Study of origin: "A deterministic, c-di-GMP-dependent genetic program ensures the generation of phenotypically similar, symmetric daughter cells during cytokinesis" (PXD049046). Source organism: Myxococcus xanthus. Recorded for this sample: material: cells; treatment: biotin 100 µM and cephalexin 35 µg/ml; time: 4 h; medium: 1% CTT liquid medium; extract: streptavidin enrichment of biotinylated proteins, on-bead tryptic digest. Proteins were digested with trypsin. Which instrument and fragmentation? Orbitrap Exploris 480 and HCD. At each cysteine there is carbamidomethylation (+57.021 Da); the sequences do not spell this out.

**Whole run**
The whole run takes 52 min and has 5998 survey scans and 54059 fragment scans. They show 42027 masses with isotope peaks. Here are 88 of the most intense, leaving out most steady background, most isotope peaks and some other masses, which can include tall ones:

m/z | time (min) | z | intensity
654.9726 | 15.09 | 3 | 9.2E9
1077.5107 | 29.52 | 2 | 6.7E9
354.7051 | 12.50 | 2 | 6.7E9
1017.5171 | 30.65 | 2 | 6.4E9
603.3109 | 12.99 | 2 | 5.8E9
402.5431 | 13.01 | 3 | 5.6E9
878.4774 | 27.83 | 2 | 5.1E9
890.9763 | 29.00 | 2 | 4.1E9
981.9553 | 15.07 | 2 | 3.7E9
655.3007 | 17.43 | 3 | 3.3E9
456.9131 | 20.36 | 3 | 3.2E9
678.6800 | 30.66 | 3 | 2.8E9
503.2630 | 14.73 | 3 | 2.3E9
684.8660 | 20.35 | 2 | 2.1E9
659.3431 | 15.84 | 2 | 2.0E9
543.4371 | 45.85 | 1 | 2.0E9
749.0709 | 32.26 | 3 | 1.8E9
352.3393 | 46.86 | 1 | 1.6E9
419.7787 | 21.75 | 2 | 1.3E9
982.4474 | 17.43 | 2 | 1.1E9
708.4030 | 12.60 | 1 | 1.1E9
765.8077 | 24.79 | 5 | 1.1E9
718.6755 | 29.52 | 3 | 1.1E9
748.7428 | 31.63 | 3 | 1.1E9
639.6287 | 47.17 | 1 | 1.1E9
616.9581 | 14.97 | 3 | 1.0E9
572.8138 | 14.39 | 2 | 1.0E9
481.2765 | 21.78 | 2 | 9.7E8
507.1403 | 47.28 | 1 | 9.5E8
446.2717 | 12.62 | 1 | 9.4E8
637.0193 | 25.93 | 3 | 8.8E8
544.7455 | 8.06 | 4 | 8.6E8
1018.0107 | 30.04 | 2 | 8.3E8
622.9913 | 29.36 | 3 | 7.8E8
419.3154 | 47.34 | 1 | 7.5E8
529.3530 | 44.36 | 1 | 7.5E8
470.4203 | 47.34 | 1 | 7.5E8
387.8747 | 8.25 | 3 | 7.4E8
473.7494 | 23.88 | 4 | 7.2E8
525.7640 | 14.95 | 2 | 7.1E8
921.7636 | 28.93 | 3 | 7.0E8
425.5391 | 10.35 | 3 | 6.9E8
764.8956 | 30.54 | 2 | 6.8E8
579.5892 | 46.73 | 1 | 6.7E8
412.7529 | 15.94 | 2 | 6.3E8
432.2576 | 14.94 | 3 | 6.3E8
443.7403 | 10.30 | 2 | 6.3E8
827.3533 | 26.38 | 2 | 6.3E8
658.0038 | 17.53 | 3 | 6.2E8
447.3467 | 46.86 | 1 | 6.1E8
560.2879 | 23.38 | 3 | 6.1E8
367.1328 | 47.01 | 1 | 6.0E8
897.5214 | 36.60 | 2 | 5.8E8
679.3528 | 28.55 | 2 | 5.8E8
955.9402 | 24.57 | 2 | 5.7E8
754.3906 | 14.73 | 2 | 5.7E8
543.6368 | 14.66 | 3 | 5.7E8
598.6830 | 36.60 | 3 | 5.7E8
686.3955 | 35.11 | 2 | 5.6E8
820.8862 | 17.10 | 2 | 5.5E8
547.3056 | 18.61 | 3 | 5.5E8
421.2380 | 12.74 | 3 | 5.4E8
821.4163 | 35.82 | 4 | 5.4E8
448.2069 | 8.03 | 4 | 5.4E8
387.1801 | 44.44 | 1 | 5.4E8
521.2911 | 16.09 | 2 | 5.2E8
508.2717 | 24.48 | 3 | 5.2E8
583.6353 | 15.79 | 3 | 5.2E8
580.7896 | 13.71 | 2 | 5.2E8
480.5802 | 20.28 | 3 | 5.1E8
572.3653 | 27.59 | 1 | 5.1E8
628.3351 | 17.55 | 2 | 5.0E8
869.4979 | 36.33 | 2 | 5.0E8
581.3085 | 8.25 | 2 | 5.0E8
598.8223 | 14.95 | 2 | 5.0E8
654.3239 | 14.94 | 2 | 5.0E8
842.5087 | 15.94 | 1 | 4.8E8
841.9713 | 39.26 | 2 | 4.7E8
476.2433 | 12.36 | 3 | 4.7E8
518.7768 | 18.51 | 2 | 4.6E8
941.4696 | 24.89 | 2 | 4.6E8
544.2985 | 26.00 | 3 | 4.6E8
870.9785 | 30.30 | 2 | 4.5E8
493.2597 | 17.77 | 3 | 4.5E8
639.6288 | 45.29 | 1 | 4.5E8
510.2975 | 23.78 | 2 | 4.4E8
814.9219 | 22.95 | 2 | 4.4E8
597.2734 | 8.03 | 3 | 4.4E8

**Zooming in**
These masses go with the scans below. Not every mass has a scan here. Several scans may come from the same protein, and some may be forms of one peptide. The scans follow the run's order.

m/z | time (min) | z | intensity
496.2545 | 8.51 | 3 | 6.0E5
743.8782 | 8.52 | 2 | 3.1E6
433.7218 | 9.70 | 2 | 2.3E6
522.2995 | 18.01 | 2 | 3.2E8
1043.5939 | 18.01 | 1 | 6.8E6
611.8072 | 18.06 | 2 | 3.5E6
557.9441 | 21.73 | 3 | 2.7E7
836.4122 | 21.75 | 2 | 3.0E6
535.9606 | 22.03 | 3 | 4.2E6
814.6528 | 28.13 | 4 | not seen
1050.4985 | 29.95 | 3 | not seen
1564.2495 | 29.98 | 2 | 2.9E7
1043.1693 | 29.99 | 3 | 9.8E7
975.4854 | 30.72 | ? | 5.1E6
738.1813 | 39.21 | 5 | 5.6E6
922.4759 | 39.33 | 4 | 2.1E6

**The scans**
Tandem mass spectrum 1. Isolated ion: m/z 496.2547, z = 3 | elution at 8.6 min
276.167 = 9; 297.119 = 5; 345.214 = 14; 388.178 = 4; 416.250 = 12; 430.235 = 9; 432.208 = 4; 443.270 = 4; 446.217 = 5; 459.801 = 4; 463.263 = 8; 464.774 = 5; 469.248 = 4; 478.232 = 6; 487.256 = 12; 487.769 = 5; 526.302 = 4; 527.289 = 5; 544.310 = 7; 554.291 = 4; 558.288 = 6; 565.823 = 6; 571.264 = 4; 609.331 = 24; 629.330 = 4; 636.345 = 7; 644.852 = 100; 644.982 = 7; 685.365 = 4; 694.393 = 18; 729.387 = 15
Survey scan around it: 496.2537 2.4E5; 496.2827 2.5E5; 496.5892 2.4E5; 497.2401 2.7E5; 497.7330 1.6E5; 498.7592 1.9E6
Proposed sequence: ASTQVAAEGQQAPTK
Assignment confidence: secure, 99%
From: Phosphoenolpyruvate carboxykinase [GTP] (pckG, Q1DCV2)
Marked peaks: 345.214 is y3; 388.178 is b4; 416.250 is y4; 469.248 is b5-H2O; 487.256 is b5; 526.302 is y5-H2O; 527.289 is y5-NH3; 544.310 is y5; 558.288 is b6; 629.330 is b7; 729.387 is y7

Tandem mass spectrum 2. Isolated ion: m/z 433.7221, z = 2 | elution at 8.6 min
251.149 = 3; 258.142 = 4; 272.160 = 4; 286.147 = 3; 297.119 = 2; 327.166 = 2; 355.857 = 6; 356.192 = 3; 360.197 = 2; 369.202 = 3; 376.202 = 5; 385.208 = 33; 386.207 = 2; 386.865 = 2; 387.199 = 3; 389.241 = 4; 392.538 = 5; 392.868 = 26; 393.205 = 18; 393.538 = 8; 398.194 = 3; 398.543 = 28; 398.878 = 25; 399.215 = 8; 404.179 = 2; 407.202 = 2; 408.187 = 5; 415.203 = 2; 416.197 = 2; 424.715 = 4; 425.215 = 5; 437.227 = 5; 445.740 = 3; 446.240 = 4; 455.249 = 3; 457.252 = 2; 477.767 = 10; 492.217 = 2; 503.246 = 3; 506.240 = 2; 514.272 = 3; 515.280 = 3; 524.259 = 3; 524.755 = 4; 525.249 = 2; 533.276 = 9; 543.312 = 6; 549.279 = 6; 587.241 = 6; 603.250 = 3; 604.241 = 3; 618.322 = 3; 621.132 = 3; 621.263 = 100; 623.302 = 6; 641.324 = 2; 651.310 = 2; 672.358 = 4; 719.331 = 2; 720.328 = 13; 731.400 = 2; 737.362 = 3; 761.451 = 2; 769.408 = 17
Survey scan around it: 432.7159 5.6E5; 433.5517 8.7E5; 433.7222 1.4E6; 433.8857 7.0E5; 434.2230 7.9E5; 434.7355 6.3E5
Proposed sequence: ERGYDVK
Assignment confidence: probable, 90%
From: Dihydrolipoyl dehydrogenase (lpdA, Q1D4M9)
Marked peaks: 286.147 is b2; 360.197 is y6-H2O²⁺; 369.202 is y6²⁺; 424.715 is prec-H2O²⁺; 425.215 is prec-NH3²⁺; 492.217 is int(RGYD); 506.240 is b4; 603.250 is b5-H2O; 604.241 is b5-NH3; 621.263 is b5; 720.328 is b6

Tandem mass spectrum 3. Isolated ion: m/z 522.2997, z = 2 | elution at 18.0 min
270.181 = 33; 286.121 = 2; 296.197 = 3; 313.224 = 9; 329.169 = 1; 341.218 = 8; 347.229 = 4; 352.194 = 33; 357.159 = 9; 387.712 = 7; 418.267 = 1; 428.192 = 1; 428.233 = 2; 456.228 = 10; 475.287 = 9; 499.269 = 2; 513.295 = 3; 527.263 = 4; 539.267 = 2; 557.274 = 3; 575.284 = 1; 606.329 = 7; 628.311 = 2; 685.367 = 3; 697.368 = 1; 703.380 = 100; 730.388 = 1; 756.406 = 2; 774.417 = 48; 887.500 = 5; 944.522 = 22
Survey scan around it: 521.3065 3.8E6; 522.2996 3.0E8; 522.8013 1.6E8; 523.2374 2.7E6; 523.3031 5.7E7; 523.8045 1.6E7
Proposed sequence: VGIAPMGAVTK
Assignment confidence: secure, 99%
From: Dihydrolipoyl dehydrogenase (lpdA, Q1D4M9)
Marked peaks: 270.181 is b3; 286.121 is int(PMG); 313.224 is a4; 341.218 is b4; 347.229 is y3; 352.194 is y7²⁺; 357.159 is int(APMG); 387.712 is y8²⁺; 418.267 is y4; 456.228 is int(PMGAV); 475.287 is y5; 513.295 is prec-H2O²⁺; 557.274 is int(PMGAVT); 606.329 is y6; 685.367 is y7-H2O; 697.368 is b8; 703.380 is y7; 756.406 is y8-H2O; 774.417 is y8; 887.500 is y9; 944.522 is y10

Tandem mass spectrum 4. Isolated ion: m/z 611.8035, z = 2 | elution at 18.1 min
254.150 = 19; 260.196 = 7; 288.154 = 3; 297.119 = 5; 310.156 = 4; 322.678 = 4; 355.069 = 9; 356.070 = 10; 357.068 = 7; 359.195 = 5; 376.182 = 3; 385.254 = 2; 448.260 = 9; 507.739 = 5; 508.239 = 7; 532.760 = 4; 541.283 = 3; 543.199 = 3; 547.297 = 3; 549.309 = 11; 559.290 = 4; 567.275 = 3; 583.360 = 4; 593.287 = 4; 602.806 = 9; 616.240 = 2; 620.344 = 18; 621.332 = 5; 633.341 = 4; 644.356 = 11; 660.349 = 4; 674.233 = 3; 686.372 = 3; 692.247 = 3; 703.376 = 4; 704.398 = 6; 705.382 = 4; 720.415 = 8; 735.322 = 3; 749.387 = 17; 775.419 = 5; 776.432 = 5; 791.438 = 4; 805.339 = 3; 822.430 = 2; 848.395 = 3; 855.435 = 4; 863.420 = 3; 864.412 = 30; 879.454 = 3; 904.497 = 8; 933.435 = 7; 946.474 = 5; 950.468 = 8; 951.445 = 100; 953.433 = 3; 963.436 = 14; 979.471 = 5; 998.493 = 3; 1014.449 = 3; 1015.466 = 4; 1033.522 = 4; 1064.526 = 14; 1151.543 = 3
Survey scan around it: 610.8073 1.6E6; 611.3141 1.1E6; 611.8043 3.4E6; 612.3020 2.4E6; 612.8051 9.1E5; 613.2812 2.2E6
Proposed sequence: ASISN[Deamidated]EATGMIK
Assignment confidence: secure, 99%
From: Dihydrolipoyl dehydrogenase (lpdA, Q1D4M9)
Marked peaks: 254.150 is b3-H2O; 260.196 is y2; 288.154 is int(SIS); 359.195 is b4; 448.260 is y4; 532.760 is y10²⁺; 549.309 is y5; 567.275 is y11-H2O²⁺; 602.806 is prec-H2O²⁺; 620.344 is y6; 749.387 is y7; 864.412 is y8; 933.435 is y9-H2O; 951.445 is y9; 1064.526 is y10; 1151.543 is y11

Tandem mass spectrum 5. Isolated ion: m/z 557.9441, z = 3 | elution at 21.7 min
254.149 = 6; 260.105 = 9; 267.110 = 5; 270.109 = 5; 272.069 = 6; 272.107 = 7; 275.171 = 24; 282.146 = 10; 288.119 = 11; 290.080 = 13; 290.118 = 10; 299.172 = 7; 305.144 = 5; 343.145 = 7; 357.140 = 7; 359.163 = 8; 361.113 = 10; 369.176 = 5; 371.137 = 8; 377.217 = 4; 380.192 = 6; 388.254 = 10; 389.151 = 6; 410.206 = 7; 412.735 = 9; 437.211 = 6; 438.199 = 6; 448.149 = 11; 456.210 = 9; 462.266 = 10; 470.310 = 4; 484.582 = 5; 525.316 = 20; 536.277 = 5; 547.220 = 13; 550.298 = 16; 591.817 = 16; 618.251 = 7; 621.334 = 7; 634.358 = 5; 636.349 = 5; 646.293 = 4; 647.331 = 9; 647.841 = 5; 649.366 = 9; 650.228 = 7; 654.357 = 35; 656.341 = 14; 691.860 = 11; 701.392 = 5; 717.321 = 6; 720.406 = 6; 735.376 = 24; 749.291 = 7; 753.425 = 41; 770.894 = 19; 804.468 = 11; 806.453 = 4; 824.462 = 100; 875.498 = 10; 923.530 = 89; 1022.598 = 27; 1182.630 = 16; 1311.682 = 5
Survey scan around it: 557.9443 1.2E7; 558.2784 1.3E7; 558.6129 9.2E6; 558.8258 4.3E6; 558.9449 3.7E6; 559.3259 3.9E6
Proposed sequence: MASAECVVAVEHIAGK
Assignment confidence: secure, 99%
From: Dihydrolipoyl dehydrogenase (lpdA, Q1D4M9)
Marked peaks: 260.105 is int(CV); 267.110 is int(EH); 270.109 is int(SAE-H2O); 272.069 is int(EC-H2O); 272.107 is b3-H2O; 275.171 is y3; 288.119 is int(SAE); 290.080 is int(EC); 290.118 is b3; 343.145 is b4-H2O; 371.137 is int(ECV-H2O); 377.217 is y7²⁺; 380.192 is int(EHI); 388.254 is y4; 389.151 is int(ECV); 412.735 is y8²⁺; 437.211 is int(AVEH); 448.149 is int(SAEC); 462.266 is y9²⁺; 525.316 is y5; 591.817 is y11²⁺; 636.349 is y6-H2O; 647.331 is y12-H2O²⁺; 650.228 is b6; 654.357 is y6; 656.341 is y12²⁺; 691.860 is y13²⁺; 735.376 is y14²⁺; 749.291 is b7; 753.425 is y7; 770.894 is y15²⁺; 806.453 is y8-H2O; 824.462 is y8; 923.530 is y9; 1022.598 is y10; 1182.630 is y11; 1311.682 is y12

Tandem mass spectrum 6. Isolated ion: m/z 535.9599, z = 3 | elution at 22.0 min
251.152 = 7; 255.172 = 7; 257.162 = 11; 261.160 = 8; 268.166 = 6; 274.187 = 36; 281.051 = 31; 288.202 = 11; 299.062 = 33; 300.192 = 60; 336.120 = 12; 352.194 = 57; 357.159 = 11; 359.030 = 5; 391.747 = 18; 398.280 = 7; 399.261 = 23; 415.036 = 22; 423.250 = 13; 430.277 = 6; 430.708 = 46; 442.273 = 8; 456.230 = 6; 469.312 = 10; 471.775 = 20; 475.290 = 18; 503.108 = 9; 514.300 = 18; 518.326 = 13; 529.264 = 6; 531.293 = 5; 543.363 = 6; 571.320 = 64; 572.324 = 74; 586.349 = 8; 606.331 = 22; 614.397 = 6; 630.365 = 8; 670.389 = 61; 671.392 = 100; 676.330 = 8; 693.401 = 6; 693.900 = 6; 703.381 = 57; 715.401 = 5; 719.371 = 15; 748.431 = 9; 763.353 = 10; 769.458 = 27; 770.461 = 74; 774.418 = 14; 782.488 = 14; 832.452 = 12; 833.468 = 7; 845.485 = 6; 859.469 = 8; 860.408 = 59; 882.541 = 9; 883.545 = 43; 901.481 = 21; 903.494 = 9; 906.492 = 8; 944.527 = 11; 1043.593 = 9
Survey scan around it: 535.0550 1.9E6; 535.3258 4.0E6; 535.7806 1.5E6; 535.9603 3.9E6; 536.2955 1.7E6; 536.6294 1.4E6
Against scan 3, the neutral mass is about 562.27 Da heavier. Recurring here: that scan's y5, y6, y7, y7²⁺, y8 and y10. Moved by the same mass: that scan's b3 to 832.452 (b8 here), b4 to 903.494 (b9 here).
Proposed sequence: GYDVKVGIAPMGAVTK
Assignment confidence: secure, 99%
From: Dihydrolipoyl dehydrogenase (lpdA, Q1D4M9)
Marked peaks: 336.120 is b3; 352.194 is y7²⁺; 475.290 is y5; 586.349 is y12²⁺; 606.331 is y6; 693.401 is y14²⁺; 693.900 is y14²⁺ iso1; 703.381 is y7; 719.371 is b7; 774.418 is y8; 832.452 is b8; 903.494 is b9; 944.527 is y10; 1043.593 is y11
Probable co-eluting peptide: SVIVVGPELR [z=2] - 288.202 is y2; 300.192 is b3; 399.261 is b4; 514.300 is y4; 571.320 is y5; 670.389 is y6; 769.458 is y7; 882.541 is y8

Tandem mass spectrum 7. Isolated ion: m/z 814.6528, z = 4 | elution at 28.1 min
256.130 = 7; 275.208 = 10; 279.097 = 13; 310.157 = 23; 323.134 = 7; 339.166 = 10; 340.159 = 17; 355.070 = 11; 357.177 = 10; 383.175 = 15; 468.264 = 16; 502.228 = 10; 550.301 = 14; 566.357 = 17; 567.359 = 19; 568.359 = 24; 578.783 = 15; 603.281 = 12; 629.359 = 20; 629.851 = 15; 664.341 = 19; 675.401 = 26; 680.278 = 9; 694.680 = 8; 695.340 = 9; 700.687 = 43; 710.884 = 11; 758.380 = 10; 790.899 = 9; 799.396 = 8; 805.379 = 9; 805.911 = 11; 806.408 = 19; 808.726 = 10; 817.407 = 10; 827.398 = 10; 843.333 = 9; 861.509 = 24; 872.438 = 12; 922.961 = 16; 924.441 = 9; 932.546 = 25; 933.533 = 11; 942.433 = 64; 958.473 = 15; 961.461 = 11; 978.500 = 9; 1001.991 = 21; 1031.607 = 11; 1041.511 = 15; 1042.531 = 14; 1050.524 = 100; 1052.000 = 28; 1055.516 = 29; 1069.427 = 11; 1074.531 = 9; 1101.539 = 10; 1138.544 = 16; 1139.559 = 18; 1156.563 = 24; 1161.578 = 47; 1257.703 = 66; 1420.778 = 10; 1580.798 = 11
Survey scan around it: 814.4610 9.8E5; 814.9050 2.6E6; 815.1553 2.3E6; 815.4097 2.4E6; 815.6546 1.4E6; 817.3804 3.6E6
Proposed sequence: NPQPINYDLTPSATYCYPEVASVGLTEKK
Assignment confidence: secure, 98%
From: Dihydrolipoyl dehydrogenase (lpdA, Q1D4M9)
Marked peaks: 256.130 is int(PSA); 275.208 is y2; 279.097 is int(YD); 323.134 is b3-NH3; 340.159 is b3; 357.177 is int(TPSA); 550.301 is b5; 603.281 is int(PINYD); 629.359 is y12²⁺; 664.341 is b6; 675.401 is y6; 700.687 is y19³⁺; 710.884 is y13²⁺; 790.899 is y14²⁺; 827.398 is b7; 861.509 is y8; 872.438 is y15²⁺; 922.961 is y16²⁺; 932.546 is y9; 942.433 is b8; 958.473 is y17²⁺; 1001.991 is y18²⁺; 1031.607 is y10; 1041.511 is y19-H2O²⁺; 1050.524 is y19²⁺; 1055.516 is b9; 1138.544 is b10-H2O; 1139.559 is b10-NH3; 1156.563 is b10; 1257.703 is y12; 1420.778 is y13; 1580.798 is y14

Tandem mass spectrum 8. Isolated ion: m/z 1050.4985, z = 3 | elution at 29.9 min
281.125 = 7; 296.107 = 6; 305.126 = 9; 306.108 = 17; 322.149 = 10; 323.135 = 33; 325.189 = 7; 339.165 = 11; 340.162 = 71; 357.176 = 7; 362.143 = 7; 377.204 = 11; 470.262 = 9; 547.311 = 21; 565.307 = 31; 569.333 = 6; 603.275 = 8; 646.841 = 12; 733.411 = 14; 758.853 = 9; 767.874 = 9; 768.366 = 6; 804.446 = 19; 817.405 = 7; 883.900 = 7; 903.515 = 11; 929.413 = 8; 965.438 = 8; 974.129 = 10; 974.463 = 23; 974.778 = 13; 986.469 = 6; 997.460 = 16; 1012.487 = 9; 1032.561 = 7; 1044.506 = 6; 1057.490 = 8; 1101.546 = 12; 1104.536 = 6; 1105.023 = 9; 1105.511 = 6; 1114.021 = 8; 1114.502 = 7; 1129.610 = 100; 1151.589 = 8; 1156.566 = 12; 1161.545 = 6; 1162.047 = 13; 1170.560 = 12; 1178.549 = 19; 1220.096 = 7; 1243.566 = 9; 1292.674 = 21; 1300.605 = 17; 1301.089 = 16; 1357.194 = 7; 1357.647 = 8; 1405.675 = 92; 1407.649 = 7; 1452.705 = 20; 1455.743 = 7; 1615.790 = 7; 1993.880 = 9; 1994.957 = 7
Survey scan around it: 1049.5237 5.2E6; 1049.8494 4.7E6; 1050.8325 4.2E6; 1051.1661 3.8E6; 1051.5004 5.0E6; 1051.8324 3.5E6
Proposed sequence: no peptide assigned

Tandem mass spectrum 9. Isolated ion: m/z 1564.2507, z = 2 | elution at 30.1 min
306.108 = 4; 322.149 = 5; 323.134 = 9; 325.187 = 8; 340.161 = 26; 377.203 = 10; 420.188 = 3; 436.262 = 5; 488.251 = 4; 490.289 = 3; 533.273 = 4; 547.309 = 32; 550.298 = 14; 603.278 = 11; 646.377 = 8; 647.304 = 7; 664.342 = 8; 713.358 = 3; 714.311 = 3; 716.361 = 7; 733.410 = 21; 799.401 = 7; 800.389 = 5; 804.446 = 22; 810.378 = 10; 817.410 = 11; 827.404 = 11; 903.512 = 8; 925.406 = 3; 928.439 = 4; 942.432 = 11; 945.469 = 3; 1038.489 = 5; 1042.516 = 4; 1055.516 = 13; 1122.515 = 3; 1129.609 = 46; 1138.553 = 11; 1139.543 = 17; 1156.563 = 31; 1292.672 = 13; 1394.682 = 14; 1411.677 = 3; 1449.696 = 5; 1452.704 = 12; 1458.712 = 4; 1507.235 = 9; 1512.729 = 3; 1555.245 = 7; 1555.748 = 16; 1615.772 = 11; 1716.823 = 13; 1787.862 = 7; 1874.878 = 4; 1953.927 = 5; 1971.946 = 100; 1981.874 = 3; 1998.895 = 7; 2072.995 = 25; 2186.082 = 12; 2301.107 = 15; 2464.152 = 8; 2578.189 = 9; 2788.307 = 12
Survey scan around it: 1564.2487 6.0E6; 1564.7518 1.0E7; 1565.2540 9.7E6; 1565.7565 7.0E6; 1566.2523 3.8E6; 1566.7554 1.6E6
Against scan 7, the neutral mass is about 128.10 Da lighter. Shared peaks include scan 7's b3, b5, b6, b7, b8, b9 and b10. Moved by the same mass: that scan's y6 to 547.309 (y5 here), y8 to 733.410 (y7 here), y9 to 804.446 (y8 here), y10 to 903.512 (y9 here), y12 to 1129.609 (y11 here).
Proposed sequence: NPQPINYDLTPSATYCYPEVASVGLTEK
Assignment confidence: secure, 99%
From: Dihydrolipoyl dehydrogenase (lpdA, Q1D4M9)
Marked peaks: 322.149 is b3-H2O; 323.134 is b3-NH3; 325.187 is int(PIN); 340.161 is b3; 377.203 is y3; 420.188 is b4-NH3; 488.251 is int(PINY); 490.289 is y4; 533.273 is b5-NH3; 547.309 is y5; 550.298 is b5; 603.278 is int(PINYD); 646.377 is y6; 647.304 is b6-NH3; 664.342 is b6; 713.358 is int(PQPINY); 716.361 is int(PINYDL); 733.410 is y7; 804.446 is y8; 810.378 is b7-NH3; 827.404 is b7; 903.512 is y9; 925.406 is b8-NH3; 942.432 is b8; 1038.489 is b9-NH3; 1055.516 is b9; 1129.609 is y11; 1138.553 is b10-H2O; 1139.543 is b10-NH3; 1156.563 is b10; 1292.672 is y12; 1394.682 is y25²⁺; 1411.677 is b13; 1449.696 is y26-H2O²⁺; 1452.704 is y13; 1458.712 is y26²⁺; 1507.235 is y27²⁺; 1512.729 is b14; 1555.245 is prec-H2O²⁺; 1555.748 is prec-NH3²⁺; 1615.772 is y14; 1716.823 is y15; 1787.862 is y16; 1874.878 is y17; 1953.927 is y18-H2O; 1971.946 is y18; 1981.874 is b17-NH3; 1998.895 is b17; 2072.995 is y19; 2186.082 is y20; 2301.107 is y21; 2464.152 is y22; 2578.189 is y23; 2788.307 is y25

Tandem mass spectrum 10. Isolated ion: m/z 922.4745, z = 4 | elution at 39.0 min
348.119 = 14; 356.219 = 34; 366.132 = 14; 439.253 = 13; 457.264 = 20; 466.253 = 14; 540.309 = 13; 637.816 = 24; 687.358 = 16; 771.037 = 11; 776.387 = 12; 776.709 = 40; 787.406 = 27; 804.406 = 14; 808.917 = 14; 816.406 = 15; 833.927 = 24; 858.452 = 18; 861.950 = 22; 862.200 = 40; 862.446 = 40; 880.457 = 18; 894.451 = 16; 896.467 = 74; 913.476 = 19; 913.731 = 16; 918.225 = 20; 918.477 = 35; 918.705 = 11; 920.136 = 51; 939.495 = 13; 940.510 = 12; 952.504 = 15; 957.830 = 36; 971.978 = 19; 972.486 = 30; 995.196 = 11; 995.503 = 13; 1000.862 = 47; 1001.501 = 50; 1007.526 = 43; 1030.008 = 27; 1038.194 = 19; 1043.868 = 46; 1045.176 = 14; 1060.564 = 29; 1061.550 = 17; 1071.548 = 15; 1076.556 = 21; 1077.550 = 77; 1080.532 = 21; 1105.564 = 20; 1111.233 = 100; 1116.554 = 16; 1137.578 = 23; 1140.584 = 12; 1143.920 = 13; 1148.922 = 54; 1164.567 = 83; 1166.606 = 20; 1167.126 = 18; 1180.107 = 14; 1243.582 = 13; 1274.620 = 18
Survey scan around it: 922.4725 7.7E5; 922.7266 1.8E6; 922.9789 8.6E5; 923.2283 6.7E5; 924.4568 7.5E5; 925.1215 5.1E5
Proposed sequence: LEITTEELANTIHAHPTLSEIVHEGAEATLGHPR
Assignment confidence: probable, 90%
From: Dihydrolipoyl dehydrogenase (lpdA, Q1D4M9)
Marked peaks: 356.219 is b3; 439.253 is b4-H2O; 457.264 is b4; 466.253 is y4; 540.309 is b5-H2O; 637.816 is y12²⁺; 687.358 is b6; 816.406 is b7; 858.452 is y24³⁺; 861.950 is y32⁴⁺; 862.200 is y32⁴⁺ iso1; 862.446 is y8-H2O; 880.457 is y8; 896.467 is y25³⁺; 918.225 is prec-NH3⁴⁺; 918.477 is prec-NH3⁴⁺ iso1; 920.136 is y26³⁺; 957.830 is y27³⁺; 1000.862 is y28³⁺; 1007.526 is y19²⁺; 1043.868 is y29³⁺; 1077.550 is y30³⁺; 1111.233 is y31³⁺; 1137.578 is y11; 1148.922 is y32³⁺; 1180.107 is y22²⁺; 1274.620 is y12

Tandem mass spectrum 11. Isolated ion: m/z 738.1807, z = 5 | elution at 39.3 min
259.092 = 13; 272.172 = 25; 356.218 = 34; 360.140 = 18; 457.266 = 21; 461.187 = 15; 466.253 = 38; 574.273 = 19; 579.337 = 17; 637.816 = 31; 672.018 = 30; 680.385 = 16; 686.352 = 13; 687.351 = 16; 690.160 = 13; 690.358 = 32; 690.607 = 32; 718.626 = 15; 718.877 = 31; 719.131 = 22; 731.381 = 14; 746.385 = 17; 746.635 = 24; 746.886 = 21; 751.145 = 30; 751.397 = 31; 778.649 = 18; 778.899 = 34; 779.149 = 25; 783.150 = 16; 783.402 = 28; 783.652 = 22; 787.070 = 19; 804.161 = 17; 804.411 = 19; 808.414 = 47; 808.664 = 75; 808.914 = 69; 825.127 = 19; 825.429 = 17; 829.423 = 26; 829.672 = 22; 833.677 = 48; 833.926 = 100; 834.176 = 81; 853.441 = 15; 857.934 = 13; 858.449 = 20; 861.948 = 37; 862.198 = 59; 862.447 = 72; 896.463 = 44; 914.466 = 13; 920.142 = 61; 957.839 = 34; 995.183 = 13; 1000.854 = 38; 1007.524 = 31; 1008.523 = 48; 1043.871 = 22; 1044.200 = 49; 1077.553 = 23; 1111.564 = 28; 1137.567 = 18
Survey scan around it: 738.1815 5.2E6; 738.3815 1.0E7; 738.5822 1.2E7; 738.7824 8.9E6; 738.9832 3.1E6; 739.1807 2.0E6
Same neutral mass as scan 10, at another charge and at about the same time. The peaks in common include that scan's y19²⁺, y24³⁺, y25³⁺, y26³⁺, y27³⁺, y28³⁺, y29³⁺ and y30³⁺.
Proposed sequence: LEITTEELANTIHAHPTLSEIVHEGAEATLGHPR
Assignment confidence: secure, 99%
From: Dihydrolipoyl dehydrogenase (lpdA, Q1D4M9)
Marked peaks: 272.172 is y2; 356.218 is b3; 360.140 is int(TEE); 457.266 is b4; 461.187 is int(TTEE); 466.253 is y4; 579.337 is y5; 637.816 is y12²⁺; 672.018 is y19³⁺; 680.385 is y6; 687.351 is b6; 787.070 is y22³⁺; 808.414 is y15²⁺; 808.914 is y15²⁺ iso1; 858.449 is y24³⁺; 862.447 is y8-H2O; 896.463 is y25³⁺; 920.142 is y26³⁺; 957.839 is y27³⁺; 1000.854 is y28³⁺; 1007.524 is y19²⁺; 1008.523 is y10; 1043.871 is y29³⁺; 1044.200 is y29³⁺ iso1; 1077.553 is y30³⁺; 1111.564 is y21²⁺; 1137.567 is y11

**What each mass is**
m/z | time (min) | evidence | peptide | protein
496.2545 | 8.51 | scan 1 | ASTQVAAEGQQAPTK | pckG
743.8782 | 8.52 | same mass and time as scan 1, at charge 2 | ASTQVAAEGQQAPTK | pckG
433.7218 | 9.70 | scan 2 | ERGYDVK | lpdA
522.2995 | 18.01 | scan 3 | VGIAPMGAVTK | lpdA
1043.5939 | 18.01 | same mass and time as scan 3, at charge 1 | VGIAPMGAVTK | lpdA
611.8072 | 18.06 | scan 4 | ASISN[Deamidated]EATGMIK | lpdA
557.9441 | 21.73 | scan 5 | MASAECVVAVEHIAGK | lpdA
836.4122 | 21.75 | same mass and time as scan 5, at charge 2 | MASAECVVAVEHIAGK | lpdA
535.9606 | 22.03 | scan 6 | GYDVKVGIAPMGAVTK | lpdA
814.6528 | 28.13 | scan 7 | NPQPINYDLTPSATYCYPEVASVGLTEKK | lpdA
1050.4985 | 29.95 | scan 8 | unknown | -
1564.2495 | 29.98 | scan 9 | NPQPINYDLTPSATYCYPEVASVGLTEK | lpdA
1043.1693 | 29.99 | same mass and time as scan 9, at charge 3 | NPQPINYDLTPSATYCYPEVASVGLTEK | lpdA
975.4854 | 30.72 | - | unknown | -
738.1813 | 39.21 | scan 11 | LEITTEELANTIHAHPTLSEIVHEGAEATLGHPR | lpdA
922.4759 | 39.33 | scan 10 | LEITTEELANTIHAHPTLSEIVHEGAEATLGHPR | lpdA

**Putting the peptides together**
- Scans 2, 3, 4, 5, 6, 7, 9, 10 and 11: 8 peptides of Dihydrolipoyl dehydrogenase (lpdA, Q1D4M9). These scans cover residues 321-365, 368-397 and 430-463 of its 465 residues.